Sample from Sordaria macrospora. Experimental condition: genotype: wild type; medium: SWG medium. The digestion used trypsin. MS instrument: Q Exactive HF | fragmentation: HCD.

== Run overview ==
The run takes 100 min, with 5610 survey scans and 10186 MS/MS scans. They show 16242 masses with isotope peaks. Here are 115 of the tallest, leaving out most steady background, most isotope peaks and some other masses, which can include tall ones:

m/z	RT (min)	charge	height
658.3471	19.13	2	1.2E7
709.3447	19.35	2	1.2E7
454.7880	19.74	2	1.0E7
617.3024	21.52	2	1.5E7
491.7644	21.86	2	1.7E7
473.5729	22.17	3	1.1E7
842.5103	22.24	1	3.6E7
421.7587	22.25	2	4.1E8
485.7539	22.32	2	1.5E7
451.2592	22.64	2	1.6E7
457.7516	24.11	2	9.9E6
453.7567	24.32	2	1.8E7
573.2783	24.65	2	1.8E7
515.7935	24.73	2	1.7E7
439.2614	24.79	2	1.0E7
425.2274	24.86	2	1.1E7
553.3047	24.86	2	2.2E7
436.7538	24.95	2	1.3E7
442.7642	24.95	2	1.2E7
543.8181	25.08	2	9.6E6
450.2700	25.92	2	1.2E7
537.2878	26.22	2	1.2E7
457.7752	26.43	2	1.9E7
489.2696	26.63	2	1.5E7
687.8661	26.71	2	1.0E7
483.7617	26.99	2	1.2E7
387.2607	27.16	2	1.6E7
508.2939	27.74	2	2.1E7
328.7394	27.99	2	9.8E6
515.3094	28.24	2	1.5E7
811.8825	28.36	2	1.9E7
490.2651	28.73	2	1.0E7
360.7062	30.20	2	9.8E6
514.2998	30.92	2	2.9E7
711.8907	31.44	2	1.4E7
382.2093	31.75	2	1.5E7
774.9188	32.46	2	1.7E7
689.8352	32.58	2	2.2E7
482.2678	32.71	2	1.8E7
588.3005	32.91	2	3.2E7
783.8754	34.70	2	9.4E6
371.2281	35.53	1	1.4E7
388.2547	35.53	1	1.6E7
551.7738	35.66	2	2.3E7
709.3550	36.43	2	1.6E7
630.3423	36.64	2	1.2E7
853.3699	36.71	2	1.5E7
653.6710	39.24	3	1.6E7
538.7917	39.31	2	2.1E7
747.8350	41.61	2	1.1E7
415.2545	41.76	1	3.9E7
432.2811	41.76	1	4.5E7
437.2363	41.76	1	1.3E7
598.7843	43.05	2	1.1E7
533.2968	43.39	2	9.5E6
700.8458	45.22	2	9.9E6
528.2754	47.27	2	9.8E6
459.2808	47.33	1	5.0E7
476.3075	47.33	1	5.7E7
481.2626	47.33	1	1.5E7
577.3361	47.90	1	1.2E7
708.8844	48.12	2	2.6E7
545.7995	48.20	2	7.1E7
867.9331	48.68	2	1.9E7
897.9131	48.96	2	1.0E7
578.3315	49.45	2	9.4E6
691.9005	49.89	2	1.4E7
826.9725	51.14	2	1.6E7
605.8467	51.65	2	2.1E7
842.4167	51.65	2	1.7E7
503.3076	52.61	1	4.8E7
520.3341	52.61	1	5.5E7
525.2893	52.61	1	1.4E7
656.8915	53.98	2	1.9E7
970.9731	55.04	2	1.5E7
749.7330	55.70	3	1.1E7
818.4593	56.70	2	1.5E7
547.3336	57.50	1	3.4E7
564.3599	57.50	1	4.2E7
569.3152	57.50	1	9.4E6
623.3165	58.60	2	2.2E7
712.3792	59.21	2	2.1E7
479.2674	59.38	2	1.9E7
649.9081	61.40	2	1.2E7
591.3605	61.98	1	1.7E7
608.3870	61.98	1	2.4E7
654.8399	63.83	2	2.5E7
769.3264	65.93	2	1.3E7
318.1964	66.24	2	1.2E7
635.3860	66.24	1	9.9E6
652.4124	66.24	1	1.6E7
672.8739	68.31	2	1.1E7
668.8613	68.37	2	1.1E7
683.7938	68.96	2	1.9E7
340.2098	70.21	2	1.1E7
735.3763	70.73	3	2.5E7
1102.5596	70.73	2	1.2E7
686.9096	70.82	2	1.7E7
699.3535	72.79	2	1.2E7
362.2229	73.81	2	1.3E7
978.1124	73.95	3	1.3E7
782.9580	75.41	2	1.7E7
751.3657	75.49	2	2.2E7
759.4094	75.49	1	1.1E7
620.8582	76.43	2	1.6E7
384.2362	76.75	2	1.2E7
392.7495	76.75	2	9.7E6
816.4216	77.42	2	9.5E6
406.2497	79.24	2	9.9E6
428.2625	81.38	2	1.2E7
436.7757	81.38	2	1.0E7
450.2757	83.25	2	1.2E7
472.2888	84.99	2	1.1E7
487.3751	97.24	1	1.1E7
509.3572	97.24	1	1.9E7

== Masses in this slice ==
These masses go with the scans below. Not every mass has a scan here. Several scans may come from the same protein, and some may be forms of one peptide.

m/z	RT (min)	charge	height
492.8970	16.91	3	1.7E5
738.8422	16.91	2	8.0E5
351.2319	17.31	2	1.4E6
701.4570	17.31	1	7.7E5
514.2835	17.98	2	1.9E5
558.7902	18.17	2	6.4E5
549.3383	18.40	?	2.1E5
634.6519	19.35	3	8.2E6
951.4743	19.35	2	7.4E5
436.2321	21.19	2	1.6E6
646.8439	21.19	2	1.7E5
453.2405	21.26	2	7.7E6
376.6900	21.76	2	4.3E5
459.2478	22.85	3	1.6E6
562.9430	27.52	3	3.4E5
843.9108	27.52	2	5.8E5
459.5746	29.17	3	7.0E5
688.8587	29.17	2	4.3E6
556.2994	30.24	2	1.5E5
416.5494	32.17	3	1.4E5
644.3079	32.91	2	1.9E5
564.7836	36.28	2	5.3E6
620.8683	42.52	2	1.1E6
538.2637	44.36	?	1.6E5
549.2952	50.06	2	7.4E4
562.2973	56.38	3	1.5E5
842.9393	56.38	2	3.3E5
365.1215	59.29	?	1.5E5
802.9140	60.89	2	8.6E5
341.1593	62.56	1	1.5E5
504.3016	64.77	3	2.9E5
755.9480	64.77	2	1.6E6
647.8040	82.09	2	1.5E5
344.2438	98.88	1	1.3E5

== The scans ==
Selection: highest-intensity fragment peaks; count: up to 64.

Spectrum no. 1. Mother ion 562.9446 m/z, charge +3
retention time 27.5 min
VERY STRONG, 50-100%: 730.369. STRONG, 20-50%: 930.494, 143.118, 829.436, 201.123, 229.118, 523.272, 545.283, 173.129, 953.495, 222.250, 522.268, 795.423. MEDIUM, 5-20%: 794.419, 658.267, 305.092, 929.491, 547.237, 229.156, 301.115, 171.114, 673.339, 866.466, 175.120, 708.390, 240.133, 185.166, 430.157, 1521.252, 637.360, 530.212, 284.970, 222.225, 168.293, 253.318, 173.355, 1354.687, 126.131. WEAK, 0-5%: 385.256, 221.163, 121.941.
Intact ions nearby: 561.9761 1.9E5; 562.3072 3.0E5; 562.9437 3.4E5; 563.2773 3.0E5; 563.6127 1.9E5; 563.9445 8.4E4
Rank 1: VEEGDQVTVGQC[+57.0215]RPL
Match confidence: 99%
Close rivals: -
Source protein: Small ribosomal subunit protein uS17 N-terminal domain-containing protein (SMACR_02834, A0A8S8ZVD6)
Assignments: 201.123 a2, 229.118 b2, 229.156 y2, 301.115 internal GDQ, 385.256 y3, 430.157 internal EGDQ, 530.212 b5, 545.283 y4, 658.267 b6, 673.339 y5, 730.369 y6, 829.436 y7, 930.494 y8

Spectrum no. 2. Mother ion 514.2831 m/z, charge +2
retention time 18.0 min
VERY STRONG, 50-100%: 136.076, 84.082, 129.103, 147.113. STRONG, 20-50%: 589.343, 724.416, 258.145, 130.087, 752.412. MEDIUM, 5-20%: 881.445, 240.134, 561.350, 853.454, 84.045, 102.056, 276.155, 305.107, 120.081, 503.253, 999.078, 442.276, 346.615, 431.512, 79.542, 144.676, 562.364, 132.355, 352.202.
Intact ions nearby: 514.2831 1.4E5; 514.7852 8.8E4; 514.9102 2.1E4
Rank 1: RVVSFYEK
Match confidence: 95%
Close rivals: -
Source protein: Uncharacterized protein (SMACR_07181, A0A8S8ZLZ4)
Assignments: 84.045 imm(E-H2O), 84.082 imm(K-NH3), 102.056 imm(E), 120.081 imm(F), 129.103 y1-H2O, 130.087 y1-NH3, 136.076 imm(Y), 147.113 y1, 258.145 y2-H2O, 276.155 y2, 442.276 b4, 561.350 a5, 589.343 b5, 724.416 a6, 752.412 b6, 853.454 y7-H2O, 881.445 b7

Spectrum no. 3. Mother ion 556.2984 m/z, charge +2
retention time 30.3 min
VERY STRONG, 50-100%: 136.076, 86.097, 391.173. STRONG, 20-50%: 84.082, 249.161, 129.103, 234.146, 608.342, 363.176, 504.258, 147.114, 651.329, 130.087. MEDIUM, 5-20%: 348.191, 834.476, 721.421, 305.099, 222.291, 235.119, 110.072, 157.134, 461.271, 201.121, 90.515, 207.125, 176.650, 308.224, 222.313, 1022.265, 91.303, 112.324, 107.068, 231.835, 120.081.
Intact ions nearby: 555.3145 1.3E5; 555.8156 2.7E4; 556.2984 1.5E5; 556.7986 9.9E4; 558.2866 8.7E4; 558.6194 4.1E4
Rank 1: [+27.9949]-QPHIFLNSK
Match confidence: 85%
Close rivals: -
Source protein: Small ribosomal subunit protein uS17 N-terminal domain-containing protein (SMACR_02834, A0A8S8ZVD6)
Assignments: 84.082 imm(K-NH3), 86.097 imm(L/I), 110.072 imm(H), 120.081 imm(F), 129.103 y1-H2O, 130.087 y1-NH3, 147.114 y1, 207.125 internal PH-CO, 234.146 y2, 235.119 internal PH, 348.191 y3, 363.176 a3, 391.173 b3, 461.271 y4, 504.258 b4, 608.342 y5, 651.329 b5, 721.421 y6

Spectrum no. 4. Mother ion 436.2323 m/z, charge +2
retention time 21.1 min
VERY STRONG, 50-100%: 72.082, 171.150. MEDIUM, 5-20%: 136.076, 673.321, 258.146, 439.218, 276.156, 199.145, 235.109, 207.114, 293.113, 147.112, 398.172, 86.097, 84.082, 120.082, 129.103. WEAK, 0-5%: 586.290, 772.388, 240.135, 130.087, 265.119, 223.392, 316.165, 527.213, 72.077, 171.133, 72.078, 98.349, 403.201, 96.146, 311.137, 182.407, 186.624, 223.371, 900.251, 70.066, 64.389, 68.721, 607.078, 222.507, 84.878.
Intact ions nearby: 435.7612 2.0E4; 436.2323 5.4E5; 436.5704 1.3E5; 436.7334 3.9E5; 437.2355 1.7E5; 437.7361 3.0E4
Rank 1: VVSFYEK
Match confidence: 99%
Close rivals: -
Source protein: Uncharacterized protein (SMACR_07181, A0A8S8ZLZ4)
Assignments: 72.082 imm(V), 84.082 imm(K-NH3), 120.082 imm(F), 129.103 y1-H2O, 130.087 y1-NH3, 136.076 imm(Y), 147.112 y1, 171.150 a2, 199.145 b2, 207.114 internal SF-CO, 235.109 internal SF, 258.146 y2-H2O, 265.119 internal YE-CO, 276.156 y2, 293.113 internal YE, 311.137 internal FY, 398.172 internal SFY, 439.218 y3, 527.213 internal SFYE, 586.290 y4, 673.321 y5, 772.388 y6

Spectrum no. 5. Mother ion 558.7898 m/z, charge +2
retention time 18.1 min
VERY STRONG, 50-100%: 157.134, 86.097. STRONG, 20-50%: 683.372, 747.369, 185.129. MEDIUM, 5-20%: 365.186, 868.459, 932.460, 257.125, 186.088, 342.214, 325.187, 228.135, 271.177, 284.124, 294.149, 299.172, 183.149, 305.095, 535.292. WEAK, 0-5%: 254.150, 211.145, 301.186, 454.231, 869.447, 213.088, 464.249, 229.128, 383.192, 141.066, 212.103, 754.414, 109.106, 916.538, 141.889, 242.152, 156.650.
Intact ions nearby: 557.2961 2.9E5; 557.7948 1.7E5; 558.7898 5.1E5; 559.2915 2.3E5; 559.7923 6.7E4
Rank 1: ALGGAPDAVAM[+15.9949]K
Match confidence: 99%
Close rivals: -
Source protein: Uncharacterized protein (SMACR_07181, A0A8S8ZLZ4)
Assignments: 86.097 imm(L/I), 157.134 a2, 185.129 b2, 186.088 internal GGA, 213.088 internal PD, 228.135 internal LGG, 242.152 b3, 271.177 a4, 284.124 internal APD, 294.149 y2, 299.172 b4, 301.186 y3-CH4SO, 365.186 y3, 383.192 internal PDAV, 454.231 internal PDAVA, 535.292 y5, 683.372 y7-CH4SO, 747.369 y7, 754.414 y8-CH4SO, 868.459 y10-CH4SO, 932.460 y10

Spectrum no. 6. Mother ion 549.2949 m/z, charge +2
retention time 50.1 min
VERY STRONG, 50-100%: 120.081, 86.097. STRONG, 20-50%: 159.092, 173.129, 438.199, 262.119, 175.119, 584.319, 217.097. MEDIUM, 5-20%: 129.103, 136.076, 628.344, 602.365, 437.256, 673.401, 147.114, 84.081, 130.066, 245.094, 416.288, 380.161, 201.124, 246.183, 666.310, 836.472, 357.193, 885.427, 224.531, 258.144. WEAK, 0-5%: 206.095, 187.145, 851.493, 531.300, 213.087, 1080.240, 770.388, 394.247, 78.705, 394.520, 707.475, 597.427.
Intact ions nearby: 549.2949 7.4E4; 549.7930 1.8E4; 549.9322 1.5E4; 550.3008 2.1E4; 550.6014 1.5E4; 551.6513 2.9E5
Rank 1: FNYAWGLVK
Match confidence: 99%
Close rivals: -
Source protein: Mitochondrial fission 1 protein (SMACR_01677, A0A8S8ZYL6)
Assignments: 84.081 imm(K-NH3), 86.097 imm(L/I), 120.081 imm(F), 129.103 y1-H2O, 136.076 imm(Y), 147.114 y1, 159.092 imm(W), 245.094 b2-NH3, 246.183 y2, 262.119 b2, 357.193 internal WGL, 416.288 y4, 602.365 y5, 673.401 y6, 836.472 y7

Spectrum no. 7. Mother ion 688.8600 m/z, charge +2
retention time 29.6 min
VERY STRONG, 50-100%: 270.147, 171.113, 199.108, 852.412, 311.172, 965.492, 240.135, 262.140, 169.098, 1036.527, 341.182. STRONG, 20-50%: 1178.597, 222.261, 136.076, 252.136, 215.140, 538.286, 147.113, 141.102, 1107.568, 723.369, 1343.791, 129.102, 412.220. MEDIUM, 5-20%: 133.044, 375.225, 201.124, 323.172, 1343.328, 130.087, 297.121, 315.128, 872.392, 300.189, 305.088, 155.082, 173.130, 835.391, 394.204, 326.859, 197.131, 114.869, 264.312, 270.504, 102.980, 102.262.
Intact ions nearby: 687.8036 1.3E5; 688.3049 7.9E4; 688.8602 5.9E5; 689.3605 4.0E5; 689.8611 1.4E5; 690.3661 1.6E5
Rank 1: TPAAAIEGQYIDK
Match confidence: 99%
Close rivals: -
Source protein: Small ribosomal subunit protein uS17 N-terminal domain-containing protein (SMACR_02834, A0A8S8ZVD6)
Assignments: 129.102 y1-H2O, 130.087 y1-NH3, 136.076 imm(Y), 141.102 internal PA-CO, 147.113 y1, 169.098 internal PA, 171.113 a2, 199.108 b2, 240.135 internal PAA, 252.136 b3-H2O, 262.140 y2, 270.147 b3, 297.121 internal EGQ-H2O, 311.172 internal PAAA, 315.128 internal EGQ, 323.172 b4-H2O, 341.182 b4, 375.225 y3, 394.204 b5-H2O, 412.220 b5, 538.286 y4, 723.369 y6, 835.391 y7-NH3, 852.412 y7, 965.492 y8, 1036.527 y9, 1107.568 y10, 1178.597 y11

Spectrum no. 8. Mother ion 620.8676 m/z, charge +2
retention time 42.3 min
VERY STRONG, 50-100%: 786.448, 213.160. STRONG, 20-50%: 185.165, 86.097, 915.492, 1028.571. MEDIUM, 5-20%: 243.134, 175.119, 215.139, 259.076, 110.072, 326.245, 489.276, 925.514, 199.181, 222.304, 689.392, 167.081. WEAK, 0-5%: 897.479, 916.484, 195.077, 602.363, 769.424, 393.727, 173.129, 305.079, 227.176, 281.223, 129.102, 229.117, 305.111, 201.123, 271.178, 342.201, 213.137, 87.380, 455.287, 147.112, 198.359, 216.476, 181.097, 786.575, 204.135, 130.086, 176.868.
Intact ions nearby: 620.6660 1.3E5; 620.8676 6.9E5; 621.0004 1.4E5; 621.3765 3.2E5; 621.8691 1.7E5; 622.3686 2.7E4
Rank 1: VLIEPSINSIR
Match confidence: 99%
Close rivals: -
Source protein: Actin-related protein 2/3 complex subunit 4 (SMACR_06801, A0A8S8ZJX5)
Assignments: 86.097 imm(L/I), 173.129 internal SI-CO, 175.119 y1, 185.165 a2, 199.181 internal LI-CO, 201.123 internal SI, 213.160 b2, 215.139 internal IE-CO, 227.176 internal LI, 243.134 internal IE, 271.178 y2-NH3, 326.245 b3, 393.727 y7 2+, 455.287 b4, 489.276 y4, 602.363 y5, 689.392 y6, 769.424 y7-NH3, 786.448 y7, 897.479 y8-H2O, 915.492 y8, 1028.571 y9

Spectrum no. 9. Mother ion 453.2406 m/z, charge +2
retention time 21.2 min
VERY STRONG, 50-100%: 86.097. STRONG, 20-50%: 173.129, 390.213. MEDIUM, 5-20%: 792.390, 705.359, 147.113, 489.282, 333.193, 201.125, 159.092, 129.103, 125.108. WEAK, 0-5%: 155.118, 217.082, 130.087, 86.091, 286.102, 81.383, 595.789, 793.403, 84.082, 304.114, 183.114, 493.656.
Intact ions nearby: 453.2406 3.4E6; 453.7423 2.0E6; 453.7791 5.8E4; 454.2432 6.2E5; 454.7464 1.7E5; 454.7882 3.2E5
Rank 1: LSSEVGWK
Match confidence: 99%
Close rivals: -
Source protein: 60S ribosomal protein L16 (SMACR_03924, A0A8S9A469)
Assignments: 84.082 imm(K-NH3), 86.097 imm(L/I), 129.103 y1-H2O, 130.087 y1-NH3, 147.113 y1, 159.092 imm(W), 173.129 a2, 183.114 b2-H2O, 201.125 b2, 217.082 internal SE, 286.102 internal SSE-H2O, 304.114 internal SSE, 333.193 y2, 390.213 y3, 489.282 y4, 705.359 y6, 792.390 y7

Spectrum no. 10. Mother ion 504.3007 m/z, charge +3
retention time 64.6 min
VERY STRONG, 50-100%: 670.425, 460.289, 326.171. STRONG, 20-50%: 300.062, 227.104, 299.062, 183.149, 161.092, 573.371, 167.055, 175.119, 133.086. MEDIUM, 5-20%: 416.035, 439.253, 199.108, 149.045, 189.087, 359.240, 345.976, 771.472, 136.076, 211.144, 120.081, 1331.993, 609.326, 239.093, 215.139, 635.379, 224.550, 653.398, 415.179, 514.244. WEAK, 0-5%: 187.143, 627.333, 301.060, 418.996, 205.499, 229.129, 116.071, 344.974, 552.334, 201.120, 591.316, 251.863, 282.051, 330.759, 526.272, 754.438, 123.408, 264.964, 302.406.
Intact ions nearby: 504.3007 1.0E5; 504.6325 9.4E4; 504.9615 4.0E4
Rank 1: TSPEVLLTPLTIAR
Match confidence: 99%
Close rivals: -
Source protein: Actin-related protein 2/3 complex subunit 4 (SMACR_06801, A0A8S8ZJX5)
Assignments: 161.092 a2, 175.119 y1, 183.149 internal PL-CO, 187.143 internal LT-CO, 189.087 b2, 199.108 internal TP, 211.144 internal PL, 215.139 internal LT, 227.104 internal PE, 229.129 y2-NH3, 326.171 internal PEV, 359.240 y3, 415.179 b4, 439.253 internal PEVL, 460.289 y4, 514.244 b5, 552.334 internal PEVLL, 573.371 y5, 609.326 b6-H2O, 627.333 b6, 653.398 y6-NH3, 670.425 y6, 754.438 y7-NH3, 771.472 y7

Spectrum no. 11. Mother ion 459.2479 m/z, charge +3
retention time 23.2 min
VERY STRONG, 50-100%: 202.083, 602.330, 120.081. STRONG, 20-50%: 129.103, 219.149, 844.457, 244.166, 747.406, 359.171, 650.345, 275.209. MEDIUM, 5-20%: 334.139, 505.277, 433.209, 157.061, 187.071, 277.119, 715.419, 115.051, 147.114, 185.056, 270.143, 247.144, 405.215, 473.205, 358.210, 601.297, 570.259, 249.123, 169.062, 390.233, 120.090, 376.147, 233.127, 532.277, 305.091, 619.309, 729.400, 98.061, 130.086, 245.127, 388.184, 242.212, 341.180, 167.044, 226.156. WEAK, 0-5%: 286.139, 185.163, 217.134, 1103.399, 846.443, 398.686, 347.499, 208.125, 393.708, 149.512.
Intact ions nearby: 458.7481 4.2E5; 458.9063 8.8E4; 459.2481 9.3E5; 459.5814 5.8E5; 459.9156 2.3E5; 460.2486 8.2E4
Rank 1: VFEGVPPPYDKK
Match confidence: 99%
Close rivals: -
Source protein: 60S ribosomal protein L16 (SMACR_03924, A0A8S9A469)
Assignments: 120.081 imm(F), 129.103 y1-H2O, 130.086 y1-NH3, 147.114 y1, 219.149 a2, 247.144 b2, 275.209 y2, 286.139 internal EGV, 334.139 internal FEG, 390.233 y3, 405.215 a4, 433.209 b4, 473.205 internal PPYD, 532.277 b5, 570.259 internal PPPYD, 601.297 internal PPYDK, 650.345 y5, 729.400 y6-H2O, 747.406 y6, 844.457 y7

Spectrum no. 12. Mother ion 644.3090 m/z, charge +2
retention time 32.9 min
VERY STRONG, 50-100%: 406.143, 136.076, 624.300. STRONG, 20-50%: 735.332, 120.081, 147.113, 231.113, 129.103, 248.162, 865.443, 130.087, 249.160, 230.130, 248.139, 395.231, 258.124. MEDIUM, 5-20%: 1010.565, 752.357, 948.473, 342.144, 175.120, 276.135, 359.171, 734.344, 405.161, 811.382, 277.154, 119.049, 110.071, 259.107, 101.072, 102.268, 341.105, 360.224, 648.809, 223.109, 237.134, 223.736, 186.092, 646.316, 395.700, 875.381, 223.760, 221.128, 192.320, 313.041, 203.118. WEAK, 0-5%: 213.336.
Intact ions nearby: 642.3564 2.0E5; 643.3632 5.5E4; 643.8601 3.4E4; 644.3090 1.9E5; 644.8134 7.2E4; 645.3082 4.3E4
Rank 1: QFM[+15.9949]IQGGDFTK
Match confidence: 99%
Close rivals: -
Source protein: Peptidyl-prolyl cis-trans isomerase (SMACR_07541, A0A8S8ZZB6)
Assignments: 101.072 a1, 120.081 imm(F), 129.103 y1-H2O, 130.087 y1-NH3, 147.113 y1, 248.139 a2, 248.162 y2, 258.124 b2-H2O, 259.107 b2-NH3, 276.135 b2, 359.171 b3-CH4SO, 395.231 y3, 405.161 b3-H2O, 406.143 b3-NH3, 624.300 y6, 734.344 y7-H2O, 735.332 y7-NH3, 752.357 y7, 865.443 y8, 875.381 b8-H2O

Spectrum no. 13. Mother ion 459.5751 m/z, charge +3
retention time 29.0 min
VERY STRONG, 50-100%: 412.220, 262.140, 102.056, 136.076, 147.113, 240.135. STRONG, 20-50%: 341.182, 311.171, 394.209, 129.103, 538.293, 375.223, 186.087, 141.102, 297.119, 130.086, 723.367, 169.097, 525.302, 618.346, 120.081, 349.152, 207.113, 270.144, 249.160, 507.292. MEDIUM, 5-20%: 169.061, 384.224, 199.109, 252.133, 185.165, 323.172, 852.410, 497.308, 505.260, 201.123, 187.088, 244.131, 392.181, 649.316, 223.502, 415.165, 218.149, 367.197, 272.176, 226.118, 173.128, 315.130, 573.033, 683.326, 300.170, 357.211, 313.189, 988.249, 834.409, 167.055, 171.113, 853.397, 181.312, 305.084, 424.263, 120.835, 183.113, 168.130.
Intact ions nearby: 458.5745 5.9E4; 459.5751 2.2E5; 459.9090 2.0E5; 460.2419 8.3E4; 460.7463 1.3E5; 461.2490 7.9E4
Same neutral mass as scan 7, in a different charge state. Shared peaks include scan 7's b4, b5, y1, y2, y3, y4, y6 and y7.
Rank 1: TPAAAIEGQYIDK
Match confidence: 99%
Close rivals: -
Source protein: Small ribosomal subunit protein uS17 N-terminal domain-containing protein (SMACR_02834, A0A8S8ZVD6)
Assignments: 102.056 imm(E), 129.103 y1-H2O, 130.086 y1-NH3, 136.076 imm(Y), 141.102 internal PA-CO, 147.113 y1, 169.097 internal PA, 171.113 a2, 186.087 internal GQ, 187.088 internal GQ 13C, 199.109 b2, 240.135 internal PAA, 244.131 y2-H2O, 252.133 b3-H2O, 262.140 y2, 270.144 b3, 297.119 internal EGQ-H2O, 311.171 internal PAAA, 313.189 a4, 315.130 internal EGQ, 323.172 b4-H2O, 341.182 b4, 349.152 internal GQY, 357.211 y3-H2O, 375.223 y3, 384.224 a5, 392.181 internal YID, 394.209 b5-H2O, 412.220 b5, 497.308 a6, 507.292 b6-H2O, 525.302 b6, 538.293 y4, 649.316 y5-NH3, 723.367 y6, 852.410 y7

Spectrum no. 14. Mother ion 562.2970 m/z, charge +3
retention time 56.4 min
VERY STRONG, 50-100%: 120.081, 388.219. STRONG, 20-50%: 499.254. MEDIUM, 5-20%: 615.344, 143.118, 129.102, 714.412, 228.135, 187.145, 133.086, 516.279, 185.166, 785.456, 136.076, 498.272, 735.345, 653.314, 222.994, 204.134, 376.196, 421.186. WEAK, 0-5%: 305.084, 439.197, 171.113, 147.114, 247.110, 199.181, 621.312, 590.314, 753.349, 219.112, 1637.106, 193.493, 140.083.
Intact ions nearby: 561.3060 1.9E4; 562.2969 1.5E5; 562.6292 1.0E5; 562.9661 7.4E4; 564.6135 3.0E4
Rank 1: QYFLSGGFAVVQPGSK
Match confidence: 99%
Close rivals: -
Source protein: ATP synthase subunit delta, mitochondrial (SMACR_12083, A0A8S8ZKS3)
Assignments: 120.081 imm(F), 129.102 y1-H2O, 136.076 imm(Y), 143.118 internal AV-CO, 147.114 y1, 171.113 internal AV, 219.112 internal FA, 228.135 internal VQ, 388.219 y4, 421.186 b3-H2O, 439.197 b3, 498.272 y5-H2O, 499.254 y5-NH3, 516.279 y5, 615.344 y6, 621.312 b5-H2O, 714.412 y7, 735.345 b7-H2O, 753.349 b7, 785.456 y8

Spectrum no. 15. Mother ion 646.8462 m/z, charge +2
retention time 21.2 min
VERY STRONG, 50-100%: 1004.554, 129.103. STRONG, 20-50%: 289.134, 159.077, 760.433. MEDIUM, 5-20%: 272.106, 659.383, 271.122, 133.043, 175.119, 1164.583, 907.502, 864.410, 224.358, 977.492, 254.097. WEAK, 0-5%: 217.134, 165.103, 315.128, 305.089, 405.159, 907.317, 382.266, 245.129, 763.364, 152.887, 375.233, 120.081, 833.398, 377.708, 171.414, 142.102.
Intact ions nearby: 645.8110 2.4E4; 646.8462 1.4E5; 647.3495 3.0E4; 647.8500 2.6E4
Rank 1: KC[+57.0215]PFTGQVSIR
Match confidence: 99%
Close rivals: -
Source protein: Small ribosomal subunit protein uS17 N-terminal domain-containing protein (SMACR_02834, A0A8S8ZVD6)
Assignments: 120.081 imm(F), 133.043 imm(C(cam)), 159.077 internal TG, 175.119 y1, 217.134 internal PF-CO, 245.129 internal PF, 271.122 b2-H2O, 272.106 b2-NH3, 289.134 b2, 375.233 y3, 405.159 internal C[+57.0215]PF, 659.383 y6, 760.433 y7, 907.502 y8, 1004.554 y9, 1164.583 y10

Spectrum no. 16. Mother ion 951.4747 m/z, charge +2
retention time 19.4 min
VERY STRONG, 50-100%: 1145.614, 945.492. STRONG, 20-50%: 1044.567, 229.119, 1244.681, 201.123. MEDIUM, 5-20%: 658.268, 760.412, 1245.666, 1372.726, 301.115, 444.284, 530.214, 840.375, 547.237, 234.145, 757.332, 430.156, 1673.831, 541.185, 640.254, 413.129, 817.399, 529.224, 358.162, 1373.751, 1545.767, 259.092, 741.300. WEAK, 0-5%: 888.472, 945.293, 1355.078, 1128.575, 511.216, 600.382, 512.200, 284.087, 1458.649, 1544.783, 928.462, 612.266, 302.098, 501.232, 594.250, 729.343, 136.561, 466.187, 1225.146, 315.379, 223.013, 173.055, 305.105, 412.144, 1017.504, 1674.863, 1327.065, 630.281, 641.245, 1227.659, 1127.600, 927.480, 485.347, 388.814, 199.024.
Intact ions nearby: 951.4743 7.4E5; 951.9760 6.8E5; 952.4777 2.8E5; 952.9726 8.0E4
Against scan 1, this peptide measures about 215.12 Da heavier. Recurring here: that scan's b2, b5 and b6. Shifted by that mass: scan 1's y2 to 444.284 (y4 here), y3 to 600.382 (y5 here), y4 to 760.412 (y6 here), y5 to 888.472 (y7 here), y6 to 945.492 (y8 here).
Rank 1: VEEGDQVTVGQC[+57.0215]RPLSK
Match confidence: 99%
Close rivals: -
Source protein: Small ribosomal subunit protein uS17 N-terminal domain-containing protein (SMACR_02834, A0A8S8ZVD6)
Assignments: 173.055 internal GD, 201.123 a2, 229.119 b2, 234.145 y2, 259.092 internal EE, 284.087 internal EGD-H2O, 301.115 internal GDQ, 302.098 internal EGD, 358.162 b3, 430.156 internal EGDQ, 444.284 y4, 512.200 b5-H2O, 530.214 b5, 600.382 y5, 640.254 b6-H2O, 641.245 b6-NH3, 658.268 b6, 729.343 a7, 757.332 b7, 760.412 y6, 840.375 b8-H2O, 888.472 y7, 927.480 y8-H2O, 928.462 y8-NH3, 945.492 y8, 1044.567 y9, 1127.600 y10-H2O, 1128.575 y10-NH3, 1145.614 y10, 1227.659 y11-NH3, 1244.681 y11, 1372.726 y12, 1458.649 b13, 1544.783 y14, 1673.831 y15

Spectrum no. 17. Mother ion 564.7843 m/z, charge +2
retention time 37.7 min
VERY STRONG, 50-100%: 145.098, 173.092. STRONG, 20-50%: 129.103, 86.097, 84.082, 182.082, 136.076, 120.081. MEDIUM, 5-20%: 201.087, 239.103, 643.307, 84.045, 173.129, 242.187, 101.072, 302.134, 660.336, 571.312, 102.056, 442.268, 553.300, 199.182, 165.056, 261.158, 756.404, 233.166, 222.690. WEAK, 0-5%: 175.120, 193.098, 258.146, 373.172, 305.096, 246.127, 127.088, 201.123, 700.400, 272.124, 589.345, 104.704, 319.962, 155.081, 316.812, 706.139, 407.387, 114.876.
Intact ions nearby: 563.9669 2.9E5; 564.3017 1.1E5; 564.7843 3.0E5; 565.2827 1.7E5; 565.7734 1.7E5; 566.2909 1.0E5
Rank 1: TAEALKEFGY
Match confidence: 99%
Close rivals: -
Source protein: 60S ribosomal protein L16 (SMACR_03924, A0A8S9A469)
Assignments: 84.045 imm(E-H2O), 84.082 imm(K-NH3), 86.097 imm(L/I), 102.056 imm(E), 120.081 imm(F), 136.076 imm(Y), 145.098 a2, 155.081 b2-H2O, 173.092 b2, 182.082 y1, 201.087 internal AE, 239.103 y2, 242.187 internal LK, 258.146 internal KE, 272.124 internal AEA, 302.134 b3, 373.172 b4, 442.268 internal EALK, 643.307 y5

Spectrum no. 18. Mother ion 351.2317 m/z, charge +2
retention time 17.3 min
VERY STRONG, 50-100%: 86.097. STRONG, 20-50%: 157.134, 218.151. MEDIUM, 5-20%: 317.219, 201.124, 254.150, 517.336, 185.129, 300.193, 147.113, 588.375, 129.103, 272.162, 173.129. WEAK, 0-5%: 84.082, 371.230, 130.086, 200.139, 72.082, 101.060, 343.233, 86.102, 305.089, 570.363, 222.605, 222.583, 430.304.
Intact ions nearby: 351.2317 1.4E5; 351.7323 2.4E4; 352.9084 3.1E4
Rank 1: LASIVAK
Match confidence: 99%
Close rivals: -
Source protein: 60S ribosomal protein L16 (SMACR_03924, A0A8S9A469)
Assignments: 72.082 imm(V), 84.082 imm(K-NH3), 86.097 imm(L/I), 129.103 y1-H2O, 130.086 y1-NH3, 147.113 y1, 157.134 a2, 185.129 b2, 200.139 y2-H2O, 201.124 y2-NH3, 218.151 y2, 254.150 b3-H2O, 272.162 b3, 300.193 y3-NH3, 317.219 y3, 371.230 internal ASIV, 430.304 y4, 517.336 y5, 570.363 y6-H2O, 588.375 y6

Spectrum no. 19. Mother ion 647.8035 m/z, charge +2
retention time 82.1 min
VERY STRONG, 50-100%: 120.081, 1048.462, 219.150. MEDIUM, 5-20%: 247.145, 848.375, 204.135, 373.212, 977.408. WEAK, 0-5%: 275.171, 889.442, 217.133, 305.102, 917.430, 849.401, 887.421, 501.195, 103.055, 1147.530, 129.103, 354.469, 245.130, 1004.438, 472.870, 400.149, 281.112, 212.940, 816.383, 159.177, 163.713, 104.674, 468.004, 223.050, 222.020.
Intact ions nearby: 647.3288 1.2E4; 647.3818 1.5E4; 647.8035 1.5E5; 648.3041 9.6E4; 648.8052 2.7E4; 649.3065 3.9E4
Rank 1: FVAESFLTPFD with a sodium ion in place of a proton (+21.982 Da) (unlocalised)
Match confidence: 90%
Close rivals: -
Source protein: Actin-related protein 2/3 complex subunit 4 (SMACR_06801, A0A8S8ZJX5)
Assignments: 120.081 imm(F), 217.133 internal PF-CO, 219.150 a2, 245.130 internal PF, 247.145 b2, 400.149 y3, 501.195 y4, 848.375 y7, 1048.462 y9, 1147.530 y10

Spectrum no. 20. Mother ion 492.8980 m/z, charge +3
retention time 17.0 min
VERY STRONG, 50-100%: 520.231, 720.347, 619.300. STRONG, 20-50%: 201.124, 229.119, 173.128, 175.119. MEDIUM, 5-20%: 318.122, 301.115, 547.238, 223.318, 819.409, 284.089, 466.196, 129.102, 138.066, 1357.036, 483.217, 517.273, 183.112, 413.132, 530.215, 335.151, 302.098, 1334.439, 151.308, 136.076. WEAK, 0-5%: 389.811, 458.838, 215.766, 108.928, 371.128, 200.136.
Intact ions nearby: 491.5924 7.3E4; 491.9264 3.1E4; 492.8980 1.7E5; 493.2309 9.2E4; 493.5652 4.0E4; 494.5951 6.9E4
Against scan 1, this peptide measures about 210.14 Da lighter. Shared peaks include scan 1's b2 and b5. Moved by the same mass: scan 1's y3 to 175.119 (y1 here), y4 to 335.151 (y2 here), y6 to 520.231 (y4 here), y7 to 619.300 (y5 here), y8 to 720.347 (y6 here).
Rank 1: VEEGDQVTVGQC[+57.0215]R
Match confidence: 99%
Close rivals: -
Source protein: Small ribosomal subunit protein uS17 N-terminal domain-containing protein (SMACR_02834, A0A8S8ZVD6)
Assignments: 175.119 y1, 201.124 a2, 229.119 b2, 284.089 internal EGD-H2O, 301.115 internal GDQ, 302.098 internal EGD, 318.122 y2-NH3, 335.151 y2, 520.231 y4, 530.215 b5, 619.300 y5, 720.347 y6, 819.409 y7

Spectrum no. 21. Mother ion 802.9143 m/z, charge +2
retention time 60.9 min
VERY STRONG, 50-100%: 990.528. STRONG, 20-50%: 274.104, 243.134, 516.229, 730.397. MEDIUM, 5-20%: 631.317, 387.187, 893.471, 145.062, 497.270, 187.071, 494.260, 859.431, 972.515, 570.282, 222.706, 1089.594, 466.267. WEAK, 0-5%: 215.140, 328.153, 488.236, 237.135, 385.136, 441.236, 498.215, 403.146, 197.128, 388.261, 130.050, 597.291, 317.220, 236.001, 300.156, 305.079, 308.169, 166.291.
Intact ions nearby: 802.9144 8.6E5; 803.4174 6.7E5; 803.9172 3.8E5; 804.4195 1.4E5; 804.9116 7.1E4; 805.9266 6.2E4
Rank 1: SGELEVPPEGIHVEL
Match confidence: 99%
Close rivals: -
Source protein: Peptidyl-prolyl cis-trans isomerase (SMACR_07541, A0A8S8ZZB6)
Assignments: 145.062 b2, 187.071 internal GE, 197.128 internal VP, 237.135 internal HV, 243.134 y2-H2O, 274.104 b3, 300.156 internal GEL, 308.169 internal GIH, 387.187 b4, 488.236 a5, 494.260 internal PPEGI, 497.270 y4, 498.215 b5-H2O, 516.229 b5, 597.291 b6-H2O, 631.317 internal PPEGIH, 893.471 y8, 972.515 y9-H2O, 990.528 y9, 1089.594 y10

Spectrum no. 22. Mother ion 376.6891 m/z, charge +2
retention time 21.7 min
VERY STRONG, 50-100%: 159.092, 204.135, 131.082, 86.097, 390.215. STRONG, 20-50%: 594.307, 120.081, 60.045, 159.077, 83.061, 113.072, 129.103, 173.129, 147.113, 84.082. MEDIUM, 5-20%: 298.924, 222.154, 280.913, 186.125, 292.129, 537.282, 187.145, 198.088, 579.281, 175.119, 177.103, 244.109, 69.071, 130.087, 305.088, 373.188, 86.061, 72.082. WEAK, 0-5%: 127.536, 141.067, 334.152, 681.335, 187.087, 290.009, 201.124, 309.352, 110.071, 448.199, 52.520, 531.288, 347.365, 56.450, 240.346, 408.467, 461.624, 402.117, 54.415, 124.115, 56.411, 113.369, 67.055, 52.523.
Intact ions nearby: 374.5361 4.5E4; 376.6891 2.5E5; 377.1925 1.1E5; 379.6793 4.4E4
Rank 1: ASGFWGK
Match confidence: 99%
Close rivals: -
Source protein: Uncharacterized protein (SMACR_07181, A0A8S8ZLZ4)
Assignments: 60.045 imm(S), 84.082 imm(K-NH3), 120.081 imm(F), 129.103 y1-H2O, 130.087 y1-NH3, 131.082 a2, 141.067 b2-H2O, 147.113 y1, 159.077 b2, 159.092 imm(W), 186.125 y2-H2O, 198.088 b3-H2O, 204.135 y2, 244.109 internal WG, 292.129 internal SGF, 373.188 y3-NH3, 390.215 y3, 448.199 internal GFWG, 537.282 y4, 594.307 y5, 681.335 y6

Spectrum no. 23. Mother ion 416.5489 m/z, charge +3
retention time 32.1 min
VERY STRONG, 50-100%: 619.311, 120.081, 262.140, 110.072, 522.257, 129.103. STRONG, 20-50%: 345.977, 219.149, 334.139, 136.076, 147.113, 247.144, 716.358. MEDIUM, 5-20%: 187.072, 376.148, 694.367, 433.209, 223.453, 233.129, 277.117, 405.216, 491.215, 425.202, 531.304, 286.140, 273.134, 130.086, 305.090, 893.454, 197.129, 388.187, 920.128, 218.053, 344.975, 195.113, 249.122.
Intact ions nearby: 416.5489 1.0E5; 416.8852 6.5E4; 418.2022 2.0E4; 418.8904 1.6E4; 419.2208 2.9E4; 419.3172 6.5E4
Relative to scan 11, the neutral mass is about 128.10 Da lighter. Shared peaks include scan 11's b2, b4 and y1. Moved by the same mass: scan 11's y3 to 262.140 (y2 here), y5 to 522.257 (y4 here), y6 to 619.311 (y5 here), y7 to 716.358 (y6 here).
Rank 1: VFEGVPPPYDK
Match confidence: 99%
Close rivals: -
Source protein: 60S ribosomal protein L16 (SMACR_03924, A0A8S9A469)
Assignments: 120.081 imm(F), 129.103 y1-H2O, 130.086 y1-NH3, 136.076 imm(Y), 147.113 y1, 187.072 internal EG, 195.113 internal PP, 197.129 internal VP, 219.149 a2, 247.144 b2, 249.122 internal FE-CO, 262.140 y2, 277.117 internal FE, 286.140 internal EGV, 334.139 internal FEG, 376.148 internal PYD, 405.216 a4, 425.202 y3, 433.209 b4, 522.257 y4, 619.311 y5, 716.358 y6

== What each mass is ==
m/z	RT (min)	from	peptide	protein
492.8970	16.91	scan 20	VEEGDQVTVGQC[+57.0215]R	Small ribosomal subunit protein uS17 N-terminal domain-containing protein (A0A8S8ZVD6)
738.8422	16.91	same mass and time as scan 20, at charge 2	VEEGDQVTVGQC[+57.0215]R	Small ribosomal subunit protein uS17 N-terminal domain-containing protein (A0A8S8ZVD6)
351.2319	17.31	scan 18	LASIVAK	60S ribosomal protein L16 (A0A8S9A469)
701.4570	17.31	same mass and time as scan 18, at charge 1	LASIVAK	60S ribosomal protein L16 (A0A8S9A469)
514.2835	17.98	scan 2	RVVSFYEK	Uncharacterized protein (A0A8S8ZLZ4)
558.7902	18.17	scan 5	ALGGAPDAVAM[+15.9949]K	Uncharacterized protein (A0A8S8ZLZ4)
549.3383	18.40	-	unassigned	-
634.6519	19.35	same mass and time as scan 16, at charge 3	VEEGDQVTVGQC[+57.0215]RPLSK	Small ribosomal subunit protein uS17 N-terminal domain-containing protein (A0A8S8ZVD6)
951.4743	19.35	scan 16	VEEGDQVTVGQC[+57.0215]RPLSK	Small ribosomal subunit protein uS17 N-terminal domain-containing protein (A0A8S8ZVD6)
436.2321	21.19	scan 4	VVSFYEK	Uncharacterized protein (A0A8S8ZLZ4)
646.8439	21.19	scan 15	KC[+57.0215]PFTGQVSIR	Small ribosomal subunit protein uS17 N-terminal domain-containing protein (A0A8S8ZVD6)
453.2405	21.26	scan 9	LSSEVGWK	60S ribosomal protein L16 (A0A8S9A469)
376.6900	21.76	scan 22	ASGFWGK	Uncharacterized protein (A0A8S8ZLZ4)
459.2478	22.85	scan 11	VFEGVPPPYDKK	60S ribosomal protein L16 (A0A8S9A469)
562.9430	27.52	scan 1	VEEGDQVTVGQC[+57.0215]RPL	Small ribosomal subunit protein uS17 N-terminal domain-containing protein (A0A8S8ZVD6)
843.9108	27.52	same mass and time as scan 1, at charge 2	VEEGDQVTVGQC[+57.0215]RPL	Small ribosomal subunit protein uS17 N-terminal domain-containing protein (A0A8S8ZVD6)
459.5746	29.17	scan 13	TPAAAIEGQYIDK	Small ribosomal subunit protein uS17 N-terminal domain-containing protein (A0A8S8ZVD6)
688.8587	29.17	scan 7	TPAAAIEGQYIDK	Small ribosomal subunit protein uS17 N-terminal domain-containing protein (A0A8S8ZVD6)
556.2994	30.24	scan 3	[+27.9949]-QPHIFLNSK	Small ribosomal subunit protein uS17 N-terminal domain-containing protein (A0A8S8ZVD6)
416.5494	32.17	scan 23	VFEGVPPPYDK	60S ribosomal protein L16 (A0A8S9A469)
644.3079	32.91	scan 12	QFM[+15.9949]IQGGDFTK	Peptidyl-prolyl cis-trans isomerase (A0A8S8ZZB6)
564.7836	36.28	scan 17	TAEALKEFGY	60S ribosomal protein L16 (A0A8S9A469)
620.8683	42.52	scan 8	VLIEPSINSIR	Actin-related protein 2/3 complex subunit 4 (A0A8S8ZJX5)
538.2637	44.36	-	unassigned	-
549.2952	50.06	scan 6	FNYAWGLVK	Mitochondrial fission 1 protein (A0A8S8ZYL6)
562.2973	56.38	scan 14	QYFLSGGFAVVQPGSK	ATP synthase subunit delta, mitochondrial (A0A8S8ZKS3)
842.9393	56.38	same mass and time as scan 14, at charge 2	QYFLSGGFAVVQPGSK	ATP synthase subunit delta, mitochondrial (A0A8S8ZKS3)
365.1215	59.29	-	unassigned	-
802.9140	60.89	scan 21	SGELEVPPEGIHVEL	Peptidyl-prolyl cis-trans isomerase (A0A8S8ZZB6)
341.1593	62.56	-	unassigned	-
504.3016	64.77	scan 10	TSPEVLLTPLTIAR	Actin-related protein 2/3 complex subunit 4 (A0A8S8ZJX5)
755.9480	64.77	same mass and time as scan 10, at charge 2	TSPEVLLTPLTIAR	Actin-related protein 2/3 complex subunit 4 (A0A8S8ZJX5)
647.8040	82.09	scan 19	FVAESFLTPFD + a sodium ion in place of a proton (+21.982 Da) (site open)	Actin-related protein 2/3 complex subunit 4 (A0A8S8ZJX5)
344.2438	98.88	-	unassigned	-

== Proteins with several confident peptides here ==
- Scans 1, 3, 7, 13, 15, 16 and 20: 6 peptides of Small ribosomal subunit protein uS17 N-terminal domain-containing protein (SMACR_02834, A0A8S8ZVD6). These scans cover residues 16-24, 49-72 and 122-138 of its 161 residues.
- Scans 2, 4, 5 and 22: 4 peptides of Uncharacterized protein (SMACR_07181, A0A8S8ZLZ4). These scans cover residues 22-41 and 52-58 of its 112 residues.
- Scans 8, 10 and 19: 3 peptides of Actin-related protein 2/3 complex subunit 4 (SMACR_06801, A0A8S8ZJX5). These scans cover residues 42-55, 61-71 and 159-169 of its 169 residues.
- Scans 9, 11, 17, 18 and 23: 5 peptides of 60S ribosomal protein L16 (SMACR_03924, A0A8S9A469). These scans cover residues 20-26, 106-117, 143-150 and 193-202 of its 202 residues.
- Scans 12 and 21: 2 peptides of Peptidyl-prolyl cis-trans isomerase (SMACR_07541, A0A8S8ZZB6). These scans cover residues 90-100 and 193-207 of its 207 residues.